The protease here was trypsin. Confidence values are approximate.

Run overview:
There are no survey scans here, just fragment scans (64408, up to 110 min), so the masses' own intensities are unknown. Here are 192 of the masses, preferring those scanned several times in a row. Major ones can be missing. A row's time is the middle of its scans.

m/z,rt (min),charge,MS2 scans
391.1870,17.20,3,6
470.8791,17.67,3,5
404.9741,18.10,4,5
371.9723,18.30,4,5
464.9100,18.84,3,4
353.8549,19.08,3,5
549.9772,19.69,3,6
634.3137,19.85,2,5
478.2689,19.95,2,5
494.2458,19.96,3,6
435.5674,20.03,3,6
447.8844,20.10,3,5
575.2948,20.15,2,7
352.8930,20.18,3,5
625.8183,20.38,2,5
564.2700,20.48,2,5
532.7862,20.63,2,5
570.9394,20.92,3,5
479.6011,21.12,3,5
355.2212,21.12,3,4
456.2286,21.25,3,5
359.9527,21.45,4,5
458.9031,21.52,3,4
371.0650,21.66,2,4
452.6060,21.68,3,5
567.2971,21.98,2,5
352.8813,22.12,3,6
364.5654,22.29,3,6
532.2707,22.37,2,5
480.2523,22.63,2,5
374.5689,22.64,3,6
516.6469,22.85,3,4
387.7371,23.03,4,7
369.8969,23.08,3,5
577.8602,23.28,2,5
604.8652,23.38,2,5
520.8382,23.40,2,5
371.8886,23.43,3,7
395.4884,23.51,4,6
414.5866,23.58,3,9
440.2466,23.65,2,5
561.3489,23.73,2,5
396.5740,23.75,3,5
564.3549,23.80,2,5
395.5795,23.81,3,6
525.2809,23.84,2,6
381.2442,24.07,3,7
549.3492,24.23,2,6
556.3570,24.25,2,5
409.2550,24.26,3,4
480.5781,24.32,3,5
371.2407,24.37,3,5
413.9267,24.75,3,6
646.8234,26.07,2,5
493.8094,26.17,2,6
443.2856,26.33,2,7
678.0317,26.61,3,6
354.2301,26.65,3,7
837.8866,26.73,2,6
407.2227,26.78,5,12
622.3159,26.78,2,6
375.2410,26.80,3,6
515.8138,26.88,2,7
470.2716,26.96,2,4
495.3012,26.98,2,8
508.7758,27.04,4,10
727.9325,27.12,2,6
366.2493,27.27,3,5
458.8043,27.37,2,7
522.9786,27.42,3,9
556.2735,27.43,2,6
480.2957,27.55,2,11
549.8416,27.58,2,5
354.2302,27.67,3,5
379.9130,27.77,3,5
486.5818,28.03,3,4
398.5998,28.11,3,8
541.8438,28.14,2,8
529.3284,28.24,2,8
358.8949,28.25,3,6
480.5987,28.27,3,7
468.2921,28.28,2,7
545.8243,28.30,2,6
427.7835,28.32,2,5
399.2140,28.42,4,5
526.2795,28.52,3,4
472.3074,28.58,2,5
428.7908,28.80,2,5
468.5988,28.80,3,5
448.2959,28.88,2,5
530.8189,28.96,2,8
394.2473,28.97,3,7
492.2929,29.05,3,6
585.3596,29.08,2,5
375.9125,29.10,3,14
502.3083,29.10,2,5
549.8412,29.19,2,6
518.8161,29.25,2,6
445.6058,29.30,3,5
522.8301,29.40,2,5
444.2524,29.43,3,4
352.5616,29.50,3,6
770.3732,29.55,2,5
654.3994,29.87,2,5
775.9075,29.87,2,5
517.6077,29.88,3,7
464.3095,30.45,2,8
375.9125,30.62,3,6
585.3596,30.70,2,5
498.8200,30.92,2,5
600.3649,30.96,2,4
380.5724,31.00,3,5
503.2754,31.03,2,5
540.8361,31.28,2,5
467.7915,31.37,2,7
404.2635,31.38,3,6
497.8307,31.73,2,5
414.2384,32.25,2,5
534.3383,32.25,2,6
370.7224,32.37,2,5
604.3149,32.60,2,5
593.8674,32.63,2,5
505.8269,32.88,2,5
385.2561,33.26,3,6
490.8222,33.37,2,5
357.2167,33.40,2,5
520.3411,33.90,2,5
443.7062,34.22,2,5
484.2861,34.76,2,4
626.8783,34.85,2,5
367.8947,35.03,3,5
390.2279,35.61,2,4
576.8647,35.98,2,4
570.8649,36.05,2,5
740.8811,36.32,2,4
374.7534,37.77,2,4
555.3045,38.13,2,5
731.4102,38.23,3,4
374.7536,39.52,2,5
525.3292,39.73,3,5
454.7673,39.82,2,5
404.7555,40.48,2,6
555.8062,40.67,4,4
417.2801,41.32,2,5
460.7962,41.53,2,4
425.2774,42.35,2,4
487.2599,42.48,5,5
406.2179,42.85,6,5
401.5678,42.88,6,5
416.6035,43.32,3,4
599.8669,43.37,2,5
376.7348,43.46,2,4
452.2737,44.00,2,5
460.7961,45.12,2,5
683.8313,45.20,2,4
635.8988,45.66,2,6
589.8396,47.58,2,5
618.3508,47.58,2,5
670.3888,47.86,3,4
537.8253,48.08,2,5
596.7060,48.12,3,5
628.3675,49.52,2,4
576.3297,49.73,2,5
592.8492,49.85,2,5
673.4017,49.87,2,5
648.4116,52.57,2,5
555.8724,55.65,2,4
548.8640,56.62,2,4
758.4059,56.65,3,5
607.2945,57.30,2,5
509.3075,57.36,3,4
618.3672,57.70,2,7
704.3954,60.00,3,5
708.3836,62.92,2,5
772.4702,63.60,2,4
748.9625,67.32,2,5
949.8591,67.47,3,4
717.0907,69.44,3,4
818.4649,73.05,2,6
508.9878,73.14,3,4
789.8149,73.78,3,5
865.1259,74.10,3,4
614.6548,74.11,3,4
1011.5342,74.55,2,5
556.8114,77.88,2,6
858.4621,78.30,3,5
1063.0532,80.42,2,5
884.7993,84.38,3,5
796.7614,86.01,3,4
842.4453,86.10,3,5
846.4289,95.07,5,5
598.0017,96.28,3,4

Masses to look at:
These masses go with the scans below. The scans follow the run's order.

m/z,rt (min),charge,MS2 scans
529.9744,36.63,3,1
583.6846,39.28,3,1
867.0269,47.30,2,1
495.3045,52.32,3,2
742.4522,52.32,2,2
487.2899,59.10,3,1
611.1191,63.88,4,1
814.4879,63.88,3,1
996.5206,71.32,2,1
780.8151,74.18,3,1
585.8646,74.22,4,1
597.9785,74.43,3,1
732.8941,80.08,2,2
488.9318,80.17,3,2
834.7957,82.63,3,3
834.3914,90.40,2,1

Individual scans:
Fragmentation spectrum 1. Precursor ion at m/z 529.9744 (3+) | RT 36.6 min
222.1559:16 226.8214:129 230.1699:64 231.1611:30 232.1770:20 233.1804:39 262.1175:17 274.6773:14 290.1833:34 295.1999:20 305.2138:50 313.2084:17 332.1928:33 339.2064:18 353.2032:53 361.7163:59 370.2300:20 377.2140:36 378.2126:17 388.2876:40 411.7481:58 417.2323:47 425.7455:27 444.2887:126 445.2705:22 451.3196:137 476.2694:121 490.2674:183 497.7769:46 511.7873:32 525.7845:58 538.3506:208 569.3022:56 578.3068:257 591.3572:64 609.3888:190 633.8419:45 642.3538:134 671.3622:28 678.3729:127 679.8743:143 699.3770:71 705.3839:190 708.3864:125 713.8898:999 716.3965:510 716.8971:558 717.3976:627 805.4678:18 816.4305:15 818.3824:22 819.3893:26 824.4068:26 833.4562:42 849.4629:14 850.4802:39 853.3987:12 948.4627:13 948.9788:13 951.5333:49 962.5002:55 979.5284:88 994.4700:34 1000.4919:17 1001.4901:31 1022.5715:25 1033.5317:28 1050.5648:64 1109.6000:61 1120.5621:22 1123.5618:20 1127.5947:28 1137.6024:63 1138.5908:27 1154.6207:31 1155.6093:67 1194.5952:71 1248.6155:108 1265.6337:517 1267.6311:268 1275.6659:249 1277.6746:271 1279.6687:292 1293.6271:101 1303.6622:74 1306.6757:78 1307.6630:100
Matched peaks:
- 451.3196: y1 +K[TMTpro]
- 538.3506: y2 +S
- 609.3888: y3 +A
- 1127.5947: y7
- 231.1611: b1++ +[TMTpro]-R
- 361.7163: b3++ +FN
- 850.4802: b4 +Q
- 425.7455: b4++
- 979.5284: b5 +E
- 490.2674: b5++
- 1050.5648: b6 +A
- 525.7845: b6++
- 1137.6024: b7 +S
- 569.3022: b7++
- 849.4629: y5-NH3
- 1109.6000: y7-H2O
- 591.3572: b2-NH3
- 353.2032: b3-NH3++
- 833.4562: b4-NH3
- 417.2323: b4-NH3++
- 962.5002: b5-NH3
- 1033.5317: b6-NH3
- 1120.5621: b7-NH3
- 951.5333: a5
- 1022.5715: a6
- 305.2138: tag ion
Leading candidate: [TMTpro]-RFNQEASK[TMTpro]
Confidence: 0.99
Could also be: -

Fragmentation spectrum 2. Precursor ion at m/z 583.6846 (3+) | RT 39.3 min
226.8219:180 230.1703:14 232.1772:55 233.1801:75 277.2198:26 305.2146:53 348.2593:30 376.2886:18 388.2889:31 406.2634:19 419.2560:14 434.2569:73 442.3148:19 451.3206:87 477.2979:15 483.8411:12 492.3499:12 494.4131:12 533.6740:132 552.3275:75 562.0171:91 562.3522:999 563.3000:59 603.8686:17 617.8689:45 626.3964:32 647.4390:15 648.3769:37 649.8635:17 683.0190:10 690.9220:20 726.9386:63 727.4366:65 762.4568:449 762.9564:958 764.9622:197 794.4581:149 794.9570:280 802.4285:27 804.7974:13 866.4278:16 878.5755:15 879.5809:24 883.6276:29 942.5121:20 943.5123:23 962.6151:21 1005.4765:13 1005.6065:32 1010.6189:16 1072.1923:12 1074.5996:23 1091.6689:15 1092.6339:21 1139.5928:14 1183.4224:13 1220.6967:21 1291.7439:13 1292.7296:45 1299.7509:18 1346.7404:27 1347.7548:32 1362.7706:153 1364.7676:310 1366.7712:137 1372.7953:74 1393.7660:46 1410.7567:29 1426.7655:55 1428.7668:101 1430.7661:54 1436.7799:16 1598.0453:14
Matched peaks:
- 451.3206: y1 +K[TMTpro]
- 883.6276: y2 +K[TMTpro]
- 442.3148: y2++
- 434.2569: b1 +[TMTpro]-E
- 563.3000: b2 +E
- 866.4278: b5 +M[Oxidation]GV
- 649.8635: b6++ +K[TMTpro]
- 802.4285: b5-CH4SO
- 406.2634: a1
- 562.3522: prec-CH4SO+++
- 305.2146: tag ion
Leading candidate: [TMTpro]-EEM[Oxidation]GVK[TMTpro]K[TMTpro]
Confidence: 0.90
Could also be: -

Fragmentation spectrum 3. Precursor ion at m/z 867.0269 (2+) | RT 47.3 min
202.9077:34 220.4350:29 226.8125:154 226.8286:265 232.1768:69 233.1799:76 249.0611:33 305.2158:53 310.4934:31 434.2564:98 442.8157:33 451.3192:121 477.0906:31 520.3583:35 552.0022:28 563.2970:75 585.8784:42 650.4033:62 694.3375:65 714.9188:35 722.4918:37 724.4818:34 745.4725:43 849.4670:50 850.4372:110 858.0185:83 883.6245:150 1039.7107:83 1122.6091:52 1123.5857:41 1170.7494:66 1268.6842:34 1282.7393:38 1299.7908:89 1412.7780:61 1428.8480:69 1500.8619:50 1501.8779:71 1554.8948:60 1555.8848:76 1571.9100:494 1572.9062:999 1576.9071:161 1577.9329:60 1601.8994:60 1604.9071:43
Relative to scan 2, this peptide measures about 15.99 Da lighter. The peaks in common include scan 2's b1, b2, y1 and y2. Moved by the same mass: scan 2's b5 to 850.4372.
Matched peaks:
- 451.3192: y1 +K[TMTpro]
- 883.6245: y2 +K[TMTpro]
- 1039.7107: y4 +GV
- 520.3583: y4++
- 1170.7494: y5 +M
- 585.8784: y5++
- 1299.7908: y6 +E
- 650.4033: y6++
- 434.2564: b1 +[TMTpro]-E
- 563.2970: b2 +E
- 694.3375: b3 +M
- 850.4372: b5 +GV
- 1282.7393: b6 +K[TMTpro]
- 858.0185: prec-H2O++
- 305.2158: tag ion
Leading candidate: [TMTpro]-EEMGVK[TMTpro]K[TMTpro]
Confidence: 0.99
Could also be: -

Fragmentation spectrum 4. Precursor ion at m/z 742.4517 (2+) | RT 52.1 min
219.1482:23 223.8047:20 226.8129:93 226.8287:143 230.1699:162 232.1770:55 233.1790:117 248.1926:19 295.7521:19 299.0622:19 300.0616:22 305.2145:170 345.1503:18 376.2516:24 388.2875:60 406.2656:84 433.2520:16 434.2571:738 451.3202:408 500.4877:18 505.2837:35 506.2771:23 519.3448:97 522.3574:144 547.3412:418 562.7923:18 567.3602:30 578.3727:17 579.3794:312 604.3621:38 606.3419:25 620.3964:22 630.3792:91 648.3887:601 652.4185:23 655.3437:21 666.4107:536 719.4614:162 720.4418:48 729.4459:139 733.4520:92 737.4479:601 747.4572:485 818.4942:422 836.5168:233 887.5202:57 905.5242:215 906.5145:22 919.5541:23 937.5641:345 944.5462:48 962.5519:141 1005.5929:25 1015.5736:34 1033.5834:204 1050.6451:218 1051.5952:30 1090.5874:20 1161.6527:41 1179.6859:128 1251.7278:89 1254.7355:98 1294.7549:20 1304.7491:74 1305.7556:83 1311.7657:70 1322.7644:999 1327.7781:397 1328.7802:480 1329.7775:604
Matched peaks:
- 451.3202: y1 +K[TMTpro]
- 522.3574: y2 +A
- 579.3794: y3 +G
- 666.4107: y4 +S
- 737.4479: y5 +A
- 836.5168: y6 +V
- 937.5641: y7 +T
- 1050.6451: y8 +I
- 434.2571: b1 +[TMTpro]-E
- 547.3412: b2 +I
- 648.3887: b3 +T
- 747.4572: b4 +V
- 818.4942: b5 +A
- 905.5242: b6 +S
- 962.5519: b7 +G
- 1033.5834: b8 +A
- 919.5541: y7-H2O
- 630.3792: b3-H2O
- 729.4459: b4-H2O
- 887.5202: b6-H2O
- 944.5462: b7-H2O
- 1015.5736: b8-H2O
- 406.2656: a1
- 519.3448: a2
- 620.3964: a3
- 719.4614: a4
- 1005.5929: a8
- 733.4520: prec-H2O++
- 305.2145: tag ion
Leading candidate: [TMTpro]-EITVASGAK[TMTpro]
Confidence: 0.99
Could also be: -

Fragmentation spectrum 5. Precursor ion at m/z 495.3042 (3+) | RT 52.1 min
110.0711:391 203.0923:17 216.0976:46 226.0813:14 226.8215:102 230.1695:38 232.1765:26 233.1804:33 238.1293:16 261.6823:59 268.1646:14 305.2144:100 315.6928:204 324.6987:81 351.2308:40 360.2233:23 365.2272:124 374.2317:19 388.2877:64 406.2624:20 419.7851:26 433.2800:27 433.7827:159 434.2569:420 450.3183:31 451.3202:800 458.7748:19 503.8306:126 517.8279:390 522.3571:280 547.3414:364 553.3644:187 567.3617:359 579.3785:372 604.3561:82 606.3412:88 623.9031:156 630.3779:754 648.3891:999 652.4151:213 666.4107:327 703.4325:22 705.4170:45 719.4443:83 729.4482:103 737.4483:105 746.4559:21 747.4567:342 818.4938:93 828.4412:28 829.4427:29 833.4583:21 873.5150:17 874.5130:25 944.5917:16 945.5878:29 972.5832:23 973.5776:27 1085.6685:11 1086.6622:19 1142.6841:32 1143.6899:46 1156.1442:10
The same neutral mass as scan 4, in a different charge state and at about the same time. Shared peaks include that scan's b3, b4, b5, y1, y2, y3, y4 and y5.
Matched peaks:
- 451.3202: y1 +K[TMTpro]
- 522.3571: y2 +A
- 261.6823: y2++
- 579.3785: y3 +G
- 666.4107: y4 +S
- 737.4483: y5 +A
- 434.2569: b1 +[TMTpro]-E
- 547.3414: b2 +I
- 648.3891: b3 +T
- 747.4567: b4 +V
- 818.4938: b5 +A
- 719.4443: y5-H2O
- 360.2233: y5-H2O++
- 630.3779: b3-H2O
- 729.4482: b4-H2O
- 406.2624: a1
- 216.0976: int(ASG)
- 305.2144: tag ion
Leading candidate: [TMTpro]-EITVASGAK[TMTpro]
Confidence: 0.99
Could also be: -

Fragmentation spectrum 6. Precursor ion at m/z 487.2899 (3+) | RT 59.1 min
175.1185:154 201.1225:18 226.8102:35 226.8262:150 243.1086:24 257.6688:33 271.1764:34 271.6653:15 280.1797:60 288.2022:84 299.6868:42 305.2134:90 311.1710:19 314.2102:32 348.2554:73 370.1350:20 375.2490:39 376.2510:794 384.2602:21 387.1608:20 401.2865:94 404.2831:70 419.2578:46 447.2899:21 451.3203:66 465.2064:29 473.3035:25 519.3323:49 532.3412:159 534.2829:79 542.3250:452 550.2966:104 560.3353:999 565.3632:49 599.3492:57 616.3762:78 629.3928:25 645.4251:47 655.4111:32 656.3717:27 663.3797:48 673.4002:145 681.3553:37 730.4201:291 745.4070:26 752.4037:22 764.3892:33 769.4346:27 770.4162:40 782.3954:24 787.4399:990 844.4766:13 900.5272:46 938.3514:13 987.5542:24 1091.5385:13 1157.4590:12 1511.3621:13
Matched peaks:
- 175.1185: y1 +R
- 288.2022: y2 +I
- 401.2865: y3 +L
- 616.3762: y5 +QS
- 673.4002: y6 +G
- 730.4201: y7 +G
- 787.4399: y8 +G
- 900.5272: y9 +I
- 987.5542: y10 +S
- 376.2510: b1 +[TMTpro]-A
- 473.3035: b2 +P
- 560.3353: b3 +S
- 844.4766: b7
- 271.1764: y2-NH3
- 384.2602: y3-NH3
- 599.3492: y5-NH3
- 299.6868: y5-H2O++
- 656.3717: y6-NH3
- 769.4346: y8-H2O
- 770.4162: y8-NH3
- 542.3250: b3-H2O
- 655.4111: b4-H2O
- 348.2554: a1
- 532.3412: a3
- 201.1225: int(SI)
- 243.1086: int(GGQ)
- 305.2134: tag ion
Leading candidate: [TMTpro]-APSIGGGQSLIR
Confidence: 0.99
Could also be: -

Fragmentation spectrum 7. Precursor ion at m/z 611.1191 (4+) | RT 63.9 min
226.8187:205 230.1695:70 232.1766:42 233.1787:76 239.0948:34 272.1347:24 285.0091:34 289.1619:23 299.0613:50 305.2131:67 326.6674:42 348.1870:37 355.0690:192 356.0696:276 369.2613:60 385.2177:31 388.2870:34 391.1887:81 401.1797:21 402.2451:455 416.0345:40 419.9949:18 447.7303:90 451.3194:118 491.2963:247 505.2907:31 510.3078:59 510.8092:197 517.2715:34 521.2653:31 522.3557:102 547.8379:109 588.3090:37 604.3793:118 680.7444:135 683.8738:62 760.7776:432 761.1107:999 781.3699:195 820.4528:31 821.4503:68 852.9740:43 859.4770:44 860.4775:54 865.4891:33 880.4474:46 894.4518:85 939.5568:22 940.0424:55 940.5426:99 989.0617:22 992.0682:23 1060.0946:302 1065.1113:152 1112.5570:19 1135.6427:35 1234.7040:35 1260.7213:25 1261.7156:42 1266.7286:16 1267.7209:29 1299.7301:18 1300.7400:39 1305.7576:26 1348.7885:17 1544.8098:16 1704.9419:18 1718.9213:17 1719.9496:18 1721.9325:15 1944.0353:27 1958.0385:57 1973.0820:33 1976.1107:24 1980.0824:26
Matched peaks:
- 289.1619: y2 +NR
- 402.2451: y3 +L
- 517.2715: y4 +D
- 588.3090: y5 +A
- 510.8092: y6++ +K[TMTpro]
- 1135.6427: y7 +D
- 1234.7040: y8 +V
- 1704.9419: y12
- 852.9740: y12++
- 369.2613: b1++ +[TMTpro]-K[TMTpro]
- 491.2963: b3++ +ED
- 547.8379: b4++ +L
- 604.3793: b5++ +L
- 680.7444: b10+++
- 272.1347: y2-NH3
- 385.2177: y3-NH3
- 305.2131: tag ion
Leading candidate: [TMTpro]-K[TMTpro]EDLLVDK[TMTpro]ADLNR
Confidence: 0.99
Could also be: -

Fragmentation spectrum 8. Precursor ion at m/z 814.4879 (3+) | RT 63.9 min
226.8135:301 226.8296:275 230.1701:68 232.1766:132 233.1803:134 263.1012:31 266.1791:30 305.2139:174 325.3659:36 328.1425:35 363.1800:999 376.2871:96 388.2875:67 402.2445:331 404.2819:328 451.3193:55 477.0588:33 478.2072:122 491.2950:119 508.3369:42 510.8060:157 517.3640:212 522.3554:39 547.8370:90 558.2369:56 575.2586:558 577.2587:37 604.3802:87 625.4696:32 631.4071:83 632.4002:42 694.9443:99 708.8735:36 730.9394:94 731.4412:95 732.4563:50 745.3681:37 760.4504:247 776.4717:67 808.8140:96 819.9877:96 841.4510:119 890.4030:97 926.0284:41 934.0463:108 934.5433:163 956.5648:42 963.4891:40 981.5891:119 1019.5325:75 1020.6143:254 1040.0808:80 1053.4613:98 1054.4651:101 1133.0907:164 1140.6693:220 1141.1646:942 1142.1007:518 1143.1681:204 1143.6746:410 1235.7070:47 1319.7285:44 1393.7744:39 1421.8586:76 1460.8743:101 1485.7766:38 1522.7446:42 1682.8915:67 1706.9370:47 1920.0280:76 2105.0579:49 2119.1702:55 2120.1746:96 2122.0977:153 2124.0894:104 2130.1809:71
The same neutral mass as scan 7, at another charge and at about the same time. Recurring here: that scan's b3++, b4++, b5++, y3 and y6++.
Matched peaks:
- 402.2445: y3 +LNR
- 1020.6143: y6 +K[TMTpro]AD
- 510.8060: y6++
- 1460.8743: y10
- 730.9394: y10++
- 981.5891: b3 +[TMTpro]-K[TMTpro]ED
- 491.2950: b3++
- 547.8370: b4++ +L
- 604.3802: b5++ +L
- 1421.8586: b7 +VD
- 808.8140: prec-NH3+++
- 305.2139: tag ion
- 731.4412: y10++ 13C
Leading candidate: [TMTpro]-K[TMTpro]EDLLVDK[TMTpro]ADLNR
Confidence: 0.90
Could also be: -

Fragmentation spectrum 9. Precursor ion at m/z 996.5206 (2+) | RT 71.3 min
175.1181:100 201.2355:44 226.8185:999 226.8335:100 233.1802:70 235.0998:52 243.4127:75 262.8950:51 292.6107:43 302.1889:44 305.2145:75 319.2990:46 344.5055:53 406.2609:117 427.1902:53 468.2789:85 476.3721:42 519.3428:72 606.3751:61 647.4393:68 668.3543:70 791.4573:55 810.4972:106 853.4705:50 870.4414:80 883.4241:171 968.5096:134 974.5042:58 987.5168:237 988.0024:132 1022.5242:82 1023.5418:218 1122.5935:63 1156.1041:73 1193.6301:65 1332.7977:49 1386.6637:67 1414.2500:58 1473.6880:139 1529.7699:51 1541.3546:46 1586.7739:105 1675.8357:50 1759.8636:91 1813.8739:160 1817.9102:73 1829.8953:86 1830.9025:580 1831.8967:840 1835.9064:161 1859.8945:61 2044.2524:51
Matched peaks:
- 175.1181: y1 +R
- 870.4414: y7
- 1386.6637: y12
- 1473.6880: y13 +S
- 1586.7739: y14 +L
- 406.2609: b1 +[TMTpro]-T
- 519.3428: b2 +L
- 606.3751: b3 +S
- 791.4573: b5 +GQ
- 1122.5935: b8 +TTE
- 1193.6301: b9 +A
- 1817.9102: b14
- 987.5168: prec-H2O++
- 988.0024: prec-NH3++
- 305.2145: tag ion
Leading candidate: [TMTpro]-TLSGQTTEAFYNSLR
Confidence: 0.99
Could also be: -

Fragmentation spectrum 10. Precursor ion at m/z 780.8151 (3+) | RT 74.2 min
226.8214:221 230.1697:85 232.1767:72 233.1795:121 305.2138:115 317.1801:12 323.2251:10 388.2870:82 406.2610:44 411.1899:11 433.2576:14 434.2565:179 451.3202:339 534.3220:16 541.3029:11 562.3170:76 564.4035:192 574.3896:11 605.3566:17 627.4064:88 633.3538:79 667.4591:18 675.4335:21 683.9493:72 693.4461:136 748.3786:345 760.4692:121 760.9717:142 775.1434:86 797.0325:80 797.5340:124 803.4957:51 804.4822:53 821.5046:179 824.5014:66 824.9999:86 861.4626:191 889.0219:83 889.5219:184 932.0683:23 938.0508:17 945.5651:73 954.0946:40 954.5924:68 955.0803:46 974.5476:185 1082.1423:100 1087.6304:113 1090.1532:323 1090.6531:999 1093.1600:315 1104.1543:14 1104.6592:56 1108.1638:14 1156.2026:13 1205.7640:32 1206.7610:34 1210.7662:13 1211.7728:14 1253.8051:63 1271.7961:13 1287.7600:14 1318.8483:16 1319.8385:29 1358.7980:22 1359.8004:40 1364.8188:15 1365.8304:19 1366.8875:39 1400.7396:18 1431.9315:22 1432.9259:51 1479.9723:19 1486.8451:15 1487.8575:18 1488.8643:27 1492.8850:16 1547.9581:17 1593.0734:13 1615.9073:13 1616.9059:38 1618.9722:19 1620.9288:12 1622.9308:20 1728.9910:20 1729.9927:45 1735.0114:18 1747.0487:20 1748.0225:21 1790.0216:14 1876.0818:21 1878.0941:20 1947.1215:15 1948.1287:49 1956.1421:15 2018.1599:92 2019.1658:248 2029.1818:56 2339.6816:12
Matched peaks:
- 451.3202: y1 +K[TMTpro]
- 564.4035: y2 +L
- 693.4461: y3 +E
- 821.5046: y4 +Q
- 1253.8051: y5 +K[TMTpro]
- 627.4064: y5++
- 1366.8875: y6 +L
- 683.9493: y6++
- 1479.9723: y7 +L
- 797.0325: y8++ +L
- 954.0946: y11++ +QAD
- 434.2565: b1 +[TMTpro]-E
- 562.3170: b2 +Q
- 633.3538: b3 +A
- 748.3786: b4 +D
- 861.4626: b5 +L
- 974.5476: b6 +L
- 1087.6304: b7 +L
- 760.4692: b8++ +K[TMTpro]
- 824.5014: b9++ +Q
- 889.0219: b10++ +E
- 945.5651: b11++ +L
- 675.4335: y3-H2O
- 803.4957: y4-H2O
- 804.4822: y4-NH3
- 406.2610: a1
- 534.3220: a2
- 605.3566: a3
- 775.1434: prec-NH3+++
- 305.2138: tag ion
- 760.9717: b8++ 13C
- 797.5340: y8++ 13C
- 824.9999: b9++ 13C
- 954.5924: y11++ 13C
Leading candidate: [TMTpro]-EQADLLLK[TMTpro]QELK[TMTpro]
Confidence: 0.99
Could also be: -

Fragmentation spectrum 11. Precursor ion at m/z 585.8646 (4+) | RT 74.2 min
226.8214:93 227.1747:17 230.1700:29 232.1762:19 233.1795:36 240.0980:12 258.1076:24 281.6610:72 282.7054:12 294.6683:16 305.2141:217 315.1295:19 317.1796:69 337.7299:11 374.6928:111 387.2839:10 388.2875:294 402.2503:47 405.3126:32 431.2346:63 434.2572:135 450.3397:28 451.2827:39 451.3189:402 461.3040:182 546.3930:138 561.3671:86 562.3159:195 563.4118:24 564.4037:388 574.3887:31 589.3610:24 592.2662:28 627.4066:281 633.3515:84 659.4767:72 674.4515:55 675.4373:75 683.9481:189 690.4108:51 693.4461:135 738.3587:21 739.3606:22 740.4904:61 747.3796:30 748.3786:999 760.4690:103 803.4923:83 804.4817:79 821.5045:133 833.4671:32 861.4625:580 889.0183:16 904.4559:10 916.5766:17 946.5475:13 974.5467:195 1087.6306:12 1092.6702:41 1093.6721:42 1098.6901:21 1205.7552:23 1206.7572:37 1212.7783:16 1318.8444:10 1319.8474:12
The same neutral mass as scan 10, in a different charge state and at about the same time. Shared peaks include that scan's b8++, b10++, y1, y2, y3, y4, y5++ and y6++.
Matched peaks:
- 451.3189: y1 +K[TMTpro]
- 564.4037: y2 +L
- 282.7054: y2++
- 693.4461: y3 +E
- 821.5045: y4 +Q
- 627.4066: y5++ +K[TMTpro]
- 683.9481: y6++ +L
- 740.4904: y7++ +L
- 434.2572: b1 +[TMTpro]-E
- 562.3159: b2 +Q
- 633.3515: b3 +A
- 748.3786: b4 +D
- 861.4625: b5 +L
- 974.5467: b6 +L
- 1087.6306: b7 +L
- 760.4690: b8++ +K[TMTpro]
- 889.0183: b10++ +QE
- 546.3930: y2-H2O
- 675.4373: y3-H2O
- 803.4923: y4-H2O
- 804.4817: y4-NH3
- 402.2503: y4-H2O++
- 833.4671: a5
- 946.5475: a6
- 227.1747: int(LL)
- 240.0980: int(QE-H2O)
- 258.1076: int(QE)
- 315.1295: int(QAD)
- 561.3671: int(K[TMTpro]Q)
- 659.4767: int(LLK[TMTpro])
- 674.4515: int(LK[TMTpro]Q)
- 690.4108: int(K[TMTpro]QE)
- 305.2141: tag ion
Leading candidate: [TMTpro]-EQADLLLK[TMTpro]QELK[TMTpro]
Confidence: 0.99
Could also be: -

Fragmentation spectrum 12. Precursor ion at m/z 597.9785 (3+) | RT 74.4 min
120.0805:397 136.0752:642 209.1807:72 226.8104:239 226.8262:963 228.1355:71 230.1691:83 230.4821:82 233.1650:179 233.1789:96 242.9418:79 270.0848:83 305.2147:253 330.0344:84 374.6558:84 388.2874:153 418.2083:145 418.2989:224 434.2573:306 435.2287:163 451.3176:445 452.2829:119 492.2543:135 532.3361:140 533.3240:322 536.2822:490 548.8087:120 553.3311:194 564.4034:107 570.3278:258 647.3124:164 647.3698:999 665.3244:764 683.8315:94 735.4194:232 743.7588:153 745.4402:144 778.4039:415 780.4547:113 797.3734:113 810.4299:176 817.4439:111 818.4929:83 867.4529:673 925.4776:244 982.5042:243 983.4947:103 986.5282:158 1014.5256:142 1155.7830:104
Matched peaks:
- 435.2287: y3 +PYR
- 536.2822: y4 +T
- 665.3244: y5 +E
- 778.4039: y6 +I
- 925.4776: y7 +F
- 982.5042: y8 +G
- 418.2989: b1 +[TMTpro]-I
- 533.3240: b2 +N[Deamidated]
- 647.3698: b3 +N
- 810.4299: b4 +Y
- 867.4529: b5 +G
- 1014.5256: b6 +F
- 418.2083: y3-NH3
- 647.3124: y5-H2O
- 986.5282: a6
- 120.0805: imm(F)
- 136.0752: imm(Y)
- 305.2147: tag ion
Leading candidate: [TMTpro]-IN[Deamidated]NYGFIETPYR
Confidence: 0.70
Could also be: [TMTpro]-INN[Deamidated]YGFIETPYR (confidence 0.30)
Too few site-determining ions to place the modification firmly.

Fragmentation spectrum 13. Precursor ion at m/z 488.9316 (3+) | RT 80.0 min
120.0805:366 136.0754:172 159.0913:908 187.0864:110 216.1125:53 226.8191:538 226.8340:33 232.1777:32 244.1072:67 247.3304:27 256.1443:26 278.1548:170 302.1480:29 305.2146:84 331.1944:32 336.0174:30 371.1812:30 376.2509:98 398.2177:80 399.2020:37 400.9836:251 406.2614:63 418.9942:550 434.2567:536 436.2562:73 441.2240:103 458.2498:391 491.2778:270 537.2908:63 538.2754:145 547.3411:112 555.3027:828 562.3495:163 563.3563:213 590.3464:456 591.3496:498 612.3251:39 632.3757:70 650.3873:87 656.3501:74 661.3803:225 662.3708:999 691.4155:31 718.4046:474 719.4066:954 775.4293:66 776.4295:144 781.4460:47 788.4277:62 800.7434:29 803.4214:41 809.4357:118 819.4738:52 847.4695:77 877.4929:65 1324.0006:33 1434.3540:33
Matched peaks:
- 458.2498: y3 +PWR
- 555.3027: y4 +P
- 278.1548: y4++
- 656.3501: y5 +T
- 803.4214: y6 +F
- 434.2567: b1 +[TMTpro]-E
- 547.3411: b2 +I
- 662.3708: b3 +D
- 809.4357: b4 +F
- 441.2240: y3-NH3
- 537.2908: y4-H2O
- 538.2754: y4-NH3
- 406.2614: a1
- 781.4460: a4
- 120.0805: imm(F)
- 159.0913: imm(W)
- 305.2146: tag ion
Leading candidate: [TMTpro]-EIDFTPPWR
Confidence: 0.99
Could also be: -

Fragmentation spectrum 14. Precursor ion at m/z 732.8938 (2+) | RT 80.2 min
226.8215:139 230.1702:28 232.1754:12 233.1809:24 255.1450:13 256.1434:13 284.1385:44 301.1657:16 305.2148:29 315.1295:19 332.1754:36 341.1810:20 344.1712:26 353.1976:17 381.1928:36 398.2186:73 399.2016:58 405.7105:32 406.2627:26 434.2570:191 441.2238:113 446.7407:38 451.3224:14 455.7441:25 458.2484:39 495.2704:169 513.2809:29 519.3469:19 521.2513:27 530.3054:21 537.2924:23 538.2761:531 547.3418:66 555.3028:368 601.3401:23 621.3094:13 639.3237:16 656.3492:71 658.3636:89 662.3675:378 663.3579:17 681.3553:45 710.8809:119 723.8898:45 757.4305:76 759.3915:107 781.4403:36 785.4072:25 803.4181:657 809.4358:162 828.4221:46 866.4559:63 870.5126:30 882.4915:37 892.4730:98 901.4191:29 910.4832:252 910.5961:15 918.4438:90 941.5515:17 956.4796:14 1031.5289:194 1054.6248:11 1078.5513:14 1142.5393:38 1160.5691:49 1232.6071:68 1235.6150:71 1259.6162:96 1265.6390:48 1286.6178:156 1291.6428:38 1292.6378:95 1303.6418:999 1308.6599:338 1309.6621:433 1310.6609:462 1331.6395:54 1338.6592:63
The same neutral mass as scan 13, at another charge and at about the same time. Recurring here: scan 13's b1, b2, b3, b4, y3, y4, y5 and y6.
Matched peaks:
- 458.2484: y3 +PWR
- 555.3028: y4 +P
- 656.3492: y5 +T
- 803.4181: y6 +F
- 918.4438: y7 +D
- 1031.5289: y8 +I
- 434.2570: b1 +[TMTpro]-E
- 547.3418: b2 +I
- 662.3675: b3 +D
- 809.4358: b4 +F
- 910.4832: b5 +T
- 344.1712: y2-NH3
- 441.2238: y3-NH3
- 537.2924: y4-H2O
- 538.2761: y4-NH3
- 639.3237: y5-NH3
- 785.4072: y6-H2O
- 901.4191: y7-NH3
- 892.4730: b5-H2O
- 406.2627: a1
- 519.3469: a2
- 781.4403: a4
- 882.4915: a5
- 723.8898: prec-H2O++
- 256.1434: int(PW-CO)
- 284.1385: int(PW)
- 381.1928: int(PPW)
- 305.2148: tag ion
Leading candidate: [TMTpro]-EIDFTPPWR
Confidence: 0.99
Could also be: -

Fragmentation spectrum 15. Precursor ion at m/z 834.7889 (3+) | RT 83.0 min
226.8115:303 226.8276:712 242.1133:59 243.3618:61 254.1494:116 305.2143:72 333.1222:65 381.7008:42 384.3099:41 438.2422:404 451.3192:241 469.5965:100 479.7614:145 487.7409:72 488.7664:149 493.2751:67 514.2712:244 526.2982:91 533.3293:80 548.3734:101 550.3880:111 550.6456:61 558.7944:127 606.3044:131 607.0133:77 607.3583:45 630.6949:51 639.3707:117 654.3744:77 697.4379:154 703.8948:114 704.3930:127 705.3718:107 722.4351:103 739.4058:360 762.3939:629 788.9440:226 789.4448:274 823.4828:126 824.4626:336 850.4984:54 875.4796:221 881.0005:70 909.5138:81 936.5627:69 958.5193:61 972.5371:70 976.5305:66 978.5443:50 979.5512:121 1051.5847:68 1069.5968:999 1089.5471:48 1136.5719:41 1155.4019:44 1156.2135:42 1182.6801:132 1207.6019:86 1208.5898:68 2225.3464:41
Matched peaks:
- 697.4379: y7
- 972.5371: y10 +SST
- 1069.5968: y11 +P
- 1182.6801: y12 +I
- 606.3044: b3 +[TMTpro]-GED
- 705.3718: b4 +V
- 762.3939: b5 +G
- 875.4796: b6 +I
- 976.5305: b7 +T
- 1207.6019: b9 +C[Carbamidomethyl]A
- 1051.5847: y11-H2O
- 526.2982: y11-H2O++
- 958.5193: b7-H2O
- 254.1494: int(PGV)
- 333.1222: int(TC[Carbamidomethyl]A)
- 305.2143: tag ion
Leading candidate: [TMTpro]-GEDVGITC[Carbamidomethyl]ALIPSSTPGVVLGR
Confidence: 0.99
Could also be: -

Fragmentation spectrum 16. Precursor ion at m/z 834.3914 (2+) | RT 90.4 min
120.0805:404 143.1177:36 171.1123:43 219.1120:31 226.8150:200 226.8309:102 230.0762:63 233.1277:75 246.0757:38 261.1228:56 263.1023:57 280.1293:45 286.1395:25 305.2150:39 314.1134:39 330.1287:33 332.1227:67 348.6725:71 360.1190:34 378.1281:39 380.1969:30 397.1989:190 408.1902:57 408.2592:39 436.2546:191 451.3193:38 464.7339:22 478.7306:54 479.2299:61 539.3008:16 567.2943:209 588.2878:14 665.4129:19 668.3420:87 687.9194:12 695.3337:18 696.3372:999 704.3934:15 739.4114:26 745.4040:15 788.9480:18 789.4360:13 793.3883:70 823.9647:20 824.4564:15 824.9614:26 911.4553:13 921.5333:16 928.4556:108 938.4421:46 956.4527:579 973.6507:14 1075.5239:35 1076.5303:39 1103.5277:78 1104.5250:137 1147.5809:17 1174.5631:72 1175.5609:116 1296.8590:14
Matched peaks:
- 280.1293: y2 +NF
- 436.2546: b1 +[TMTpro]-M
- 567.2943: b2 +M
- 696.3372: b3 +E
- 793.3883: b4 +P
- 956.4527: b5 +Y
- 1103.5277: b6 +F
- 1174.5631: b7 +A
- 263.1023: y2-NH3
- 378.1281: y3-NH3
- 938.4421: b5-H2O
- 408.2592: a1
- 539.3008: a2
- 668.3420: a3
- 928.4556: a5
- 1075.5239: a6
- 143.1177: int(AV-CO)
- 171.1123: int(AV)
- 219.1120: int(FA)
- 230.0762: int(DN)
- 233.1277: int(PY-CO)
- 261.1228: int(PY)
- 286.1395: int(AVD)
- 408.1902: int(PYF)
- 479.2299: int(PYFA)
- 120.0805: imm(F)
- 305.2150: tag ion
- 1076.5303: a6 13C
Leading candidate: [TMTpro]-MMEPYFAVDNF
Confidence: 0.99
Could also be: -

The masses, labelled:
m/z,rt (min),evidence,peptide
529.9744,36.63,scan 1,[TMTpro]-RFNQEASK[TMTpro]
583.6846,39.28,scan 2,[TMTpro]-EEM[Oxidation]GVK[TMTpro]K[TMTpro]
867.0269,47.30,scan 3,[TMTpro]-EEMGVK[TMTpro]K[TMTpro]
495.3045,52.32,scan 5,[TMTpro]-EITVASGAK[TMTpro]
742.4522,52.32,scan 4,[TMTpro]-EITVASGAK[TMTpro]
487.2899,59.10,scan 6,[TMTpro]-APSIGGGQSLIR
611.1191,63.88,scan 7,[TMTpro]-K[TMTpro]EDLLVDK[TMTpro]ADLNR
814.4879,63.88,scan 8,[TMTpro]-K[TMTpro]EDLLVDK[TMTpro]ADLNR
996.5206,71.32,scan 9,[TMTpro]-TLSGQTTEAFYNSLR
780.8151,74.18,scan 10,[TMTpro]-EQADLLLK[TMTpro]QELK[TMTpro]
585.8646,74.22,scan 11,[TMTpro]-EQADLLLK[TMTpro]QELK[TMTpro]
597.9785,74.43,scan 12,[TMTpro]-IN[Deamidated]NYGFIETPYR (site uncertain)
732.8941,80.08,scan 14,[TMTpro]-EIDFTPPWR
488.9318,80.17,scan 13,[TMTpro]-EIDFTPPWR
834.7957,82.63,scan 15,[TMTpro]-GEDVGITC[Carbamidomethyl]ALIPSSTPGVVLGR
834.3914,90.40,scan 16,[TMTpro]-MMEPYFAVDNF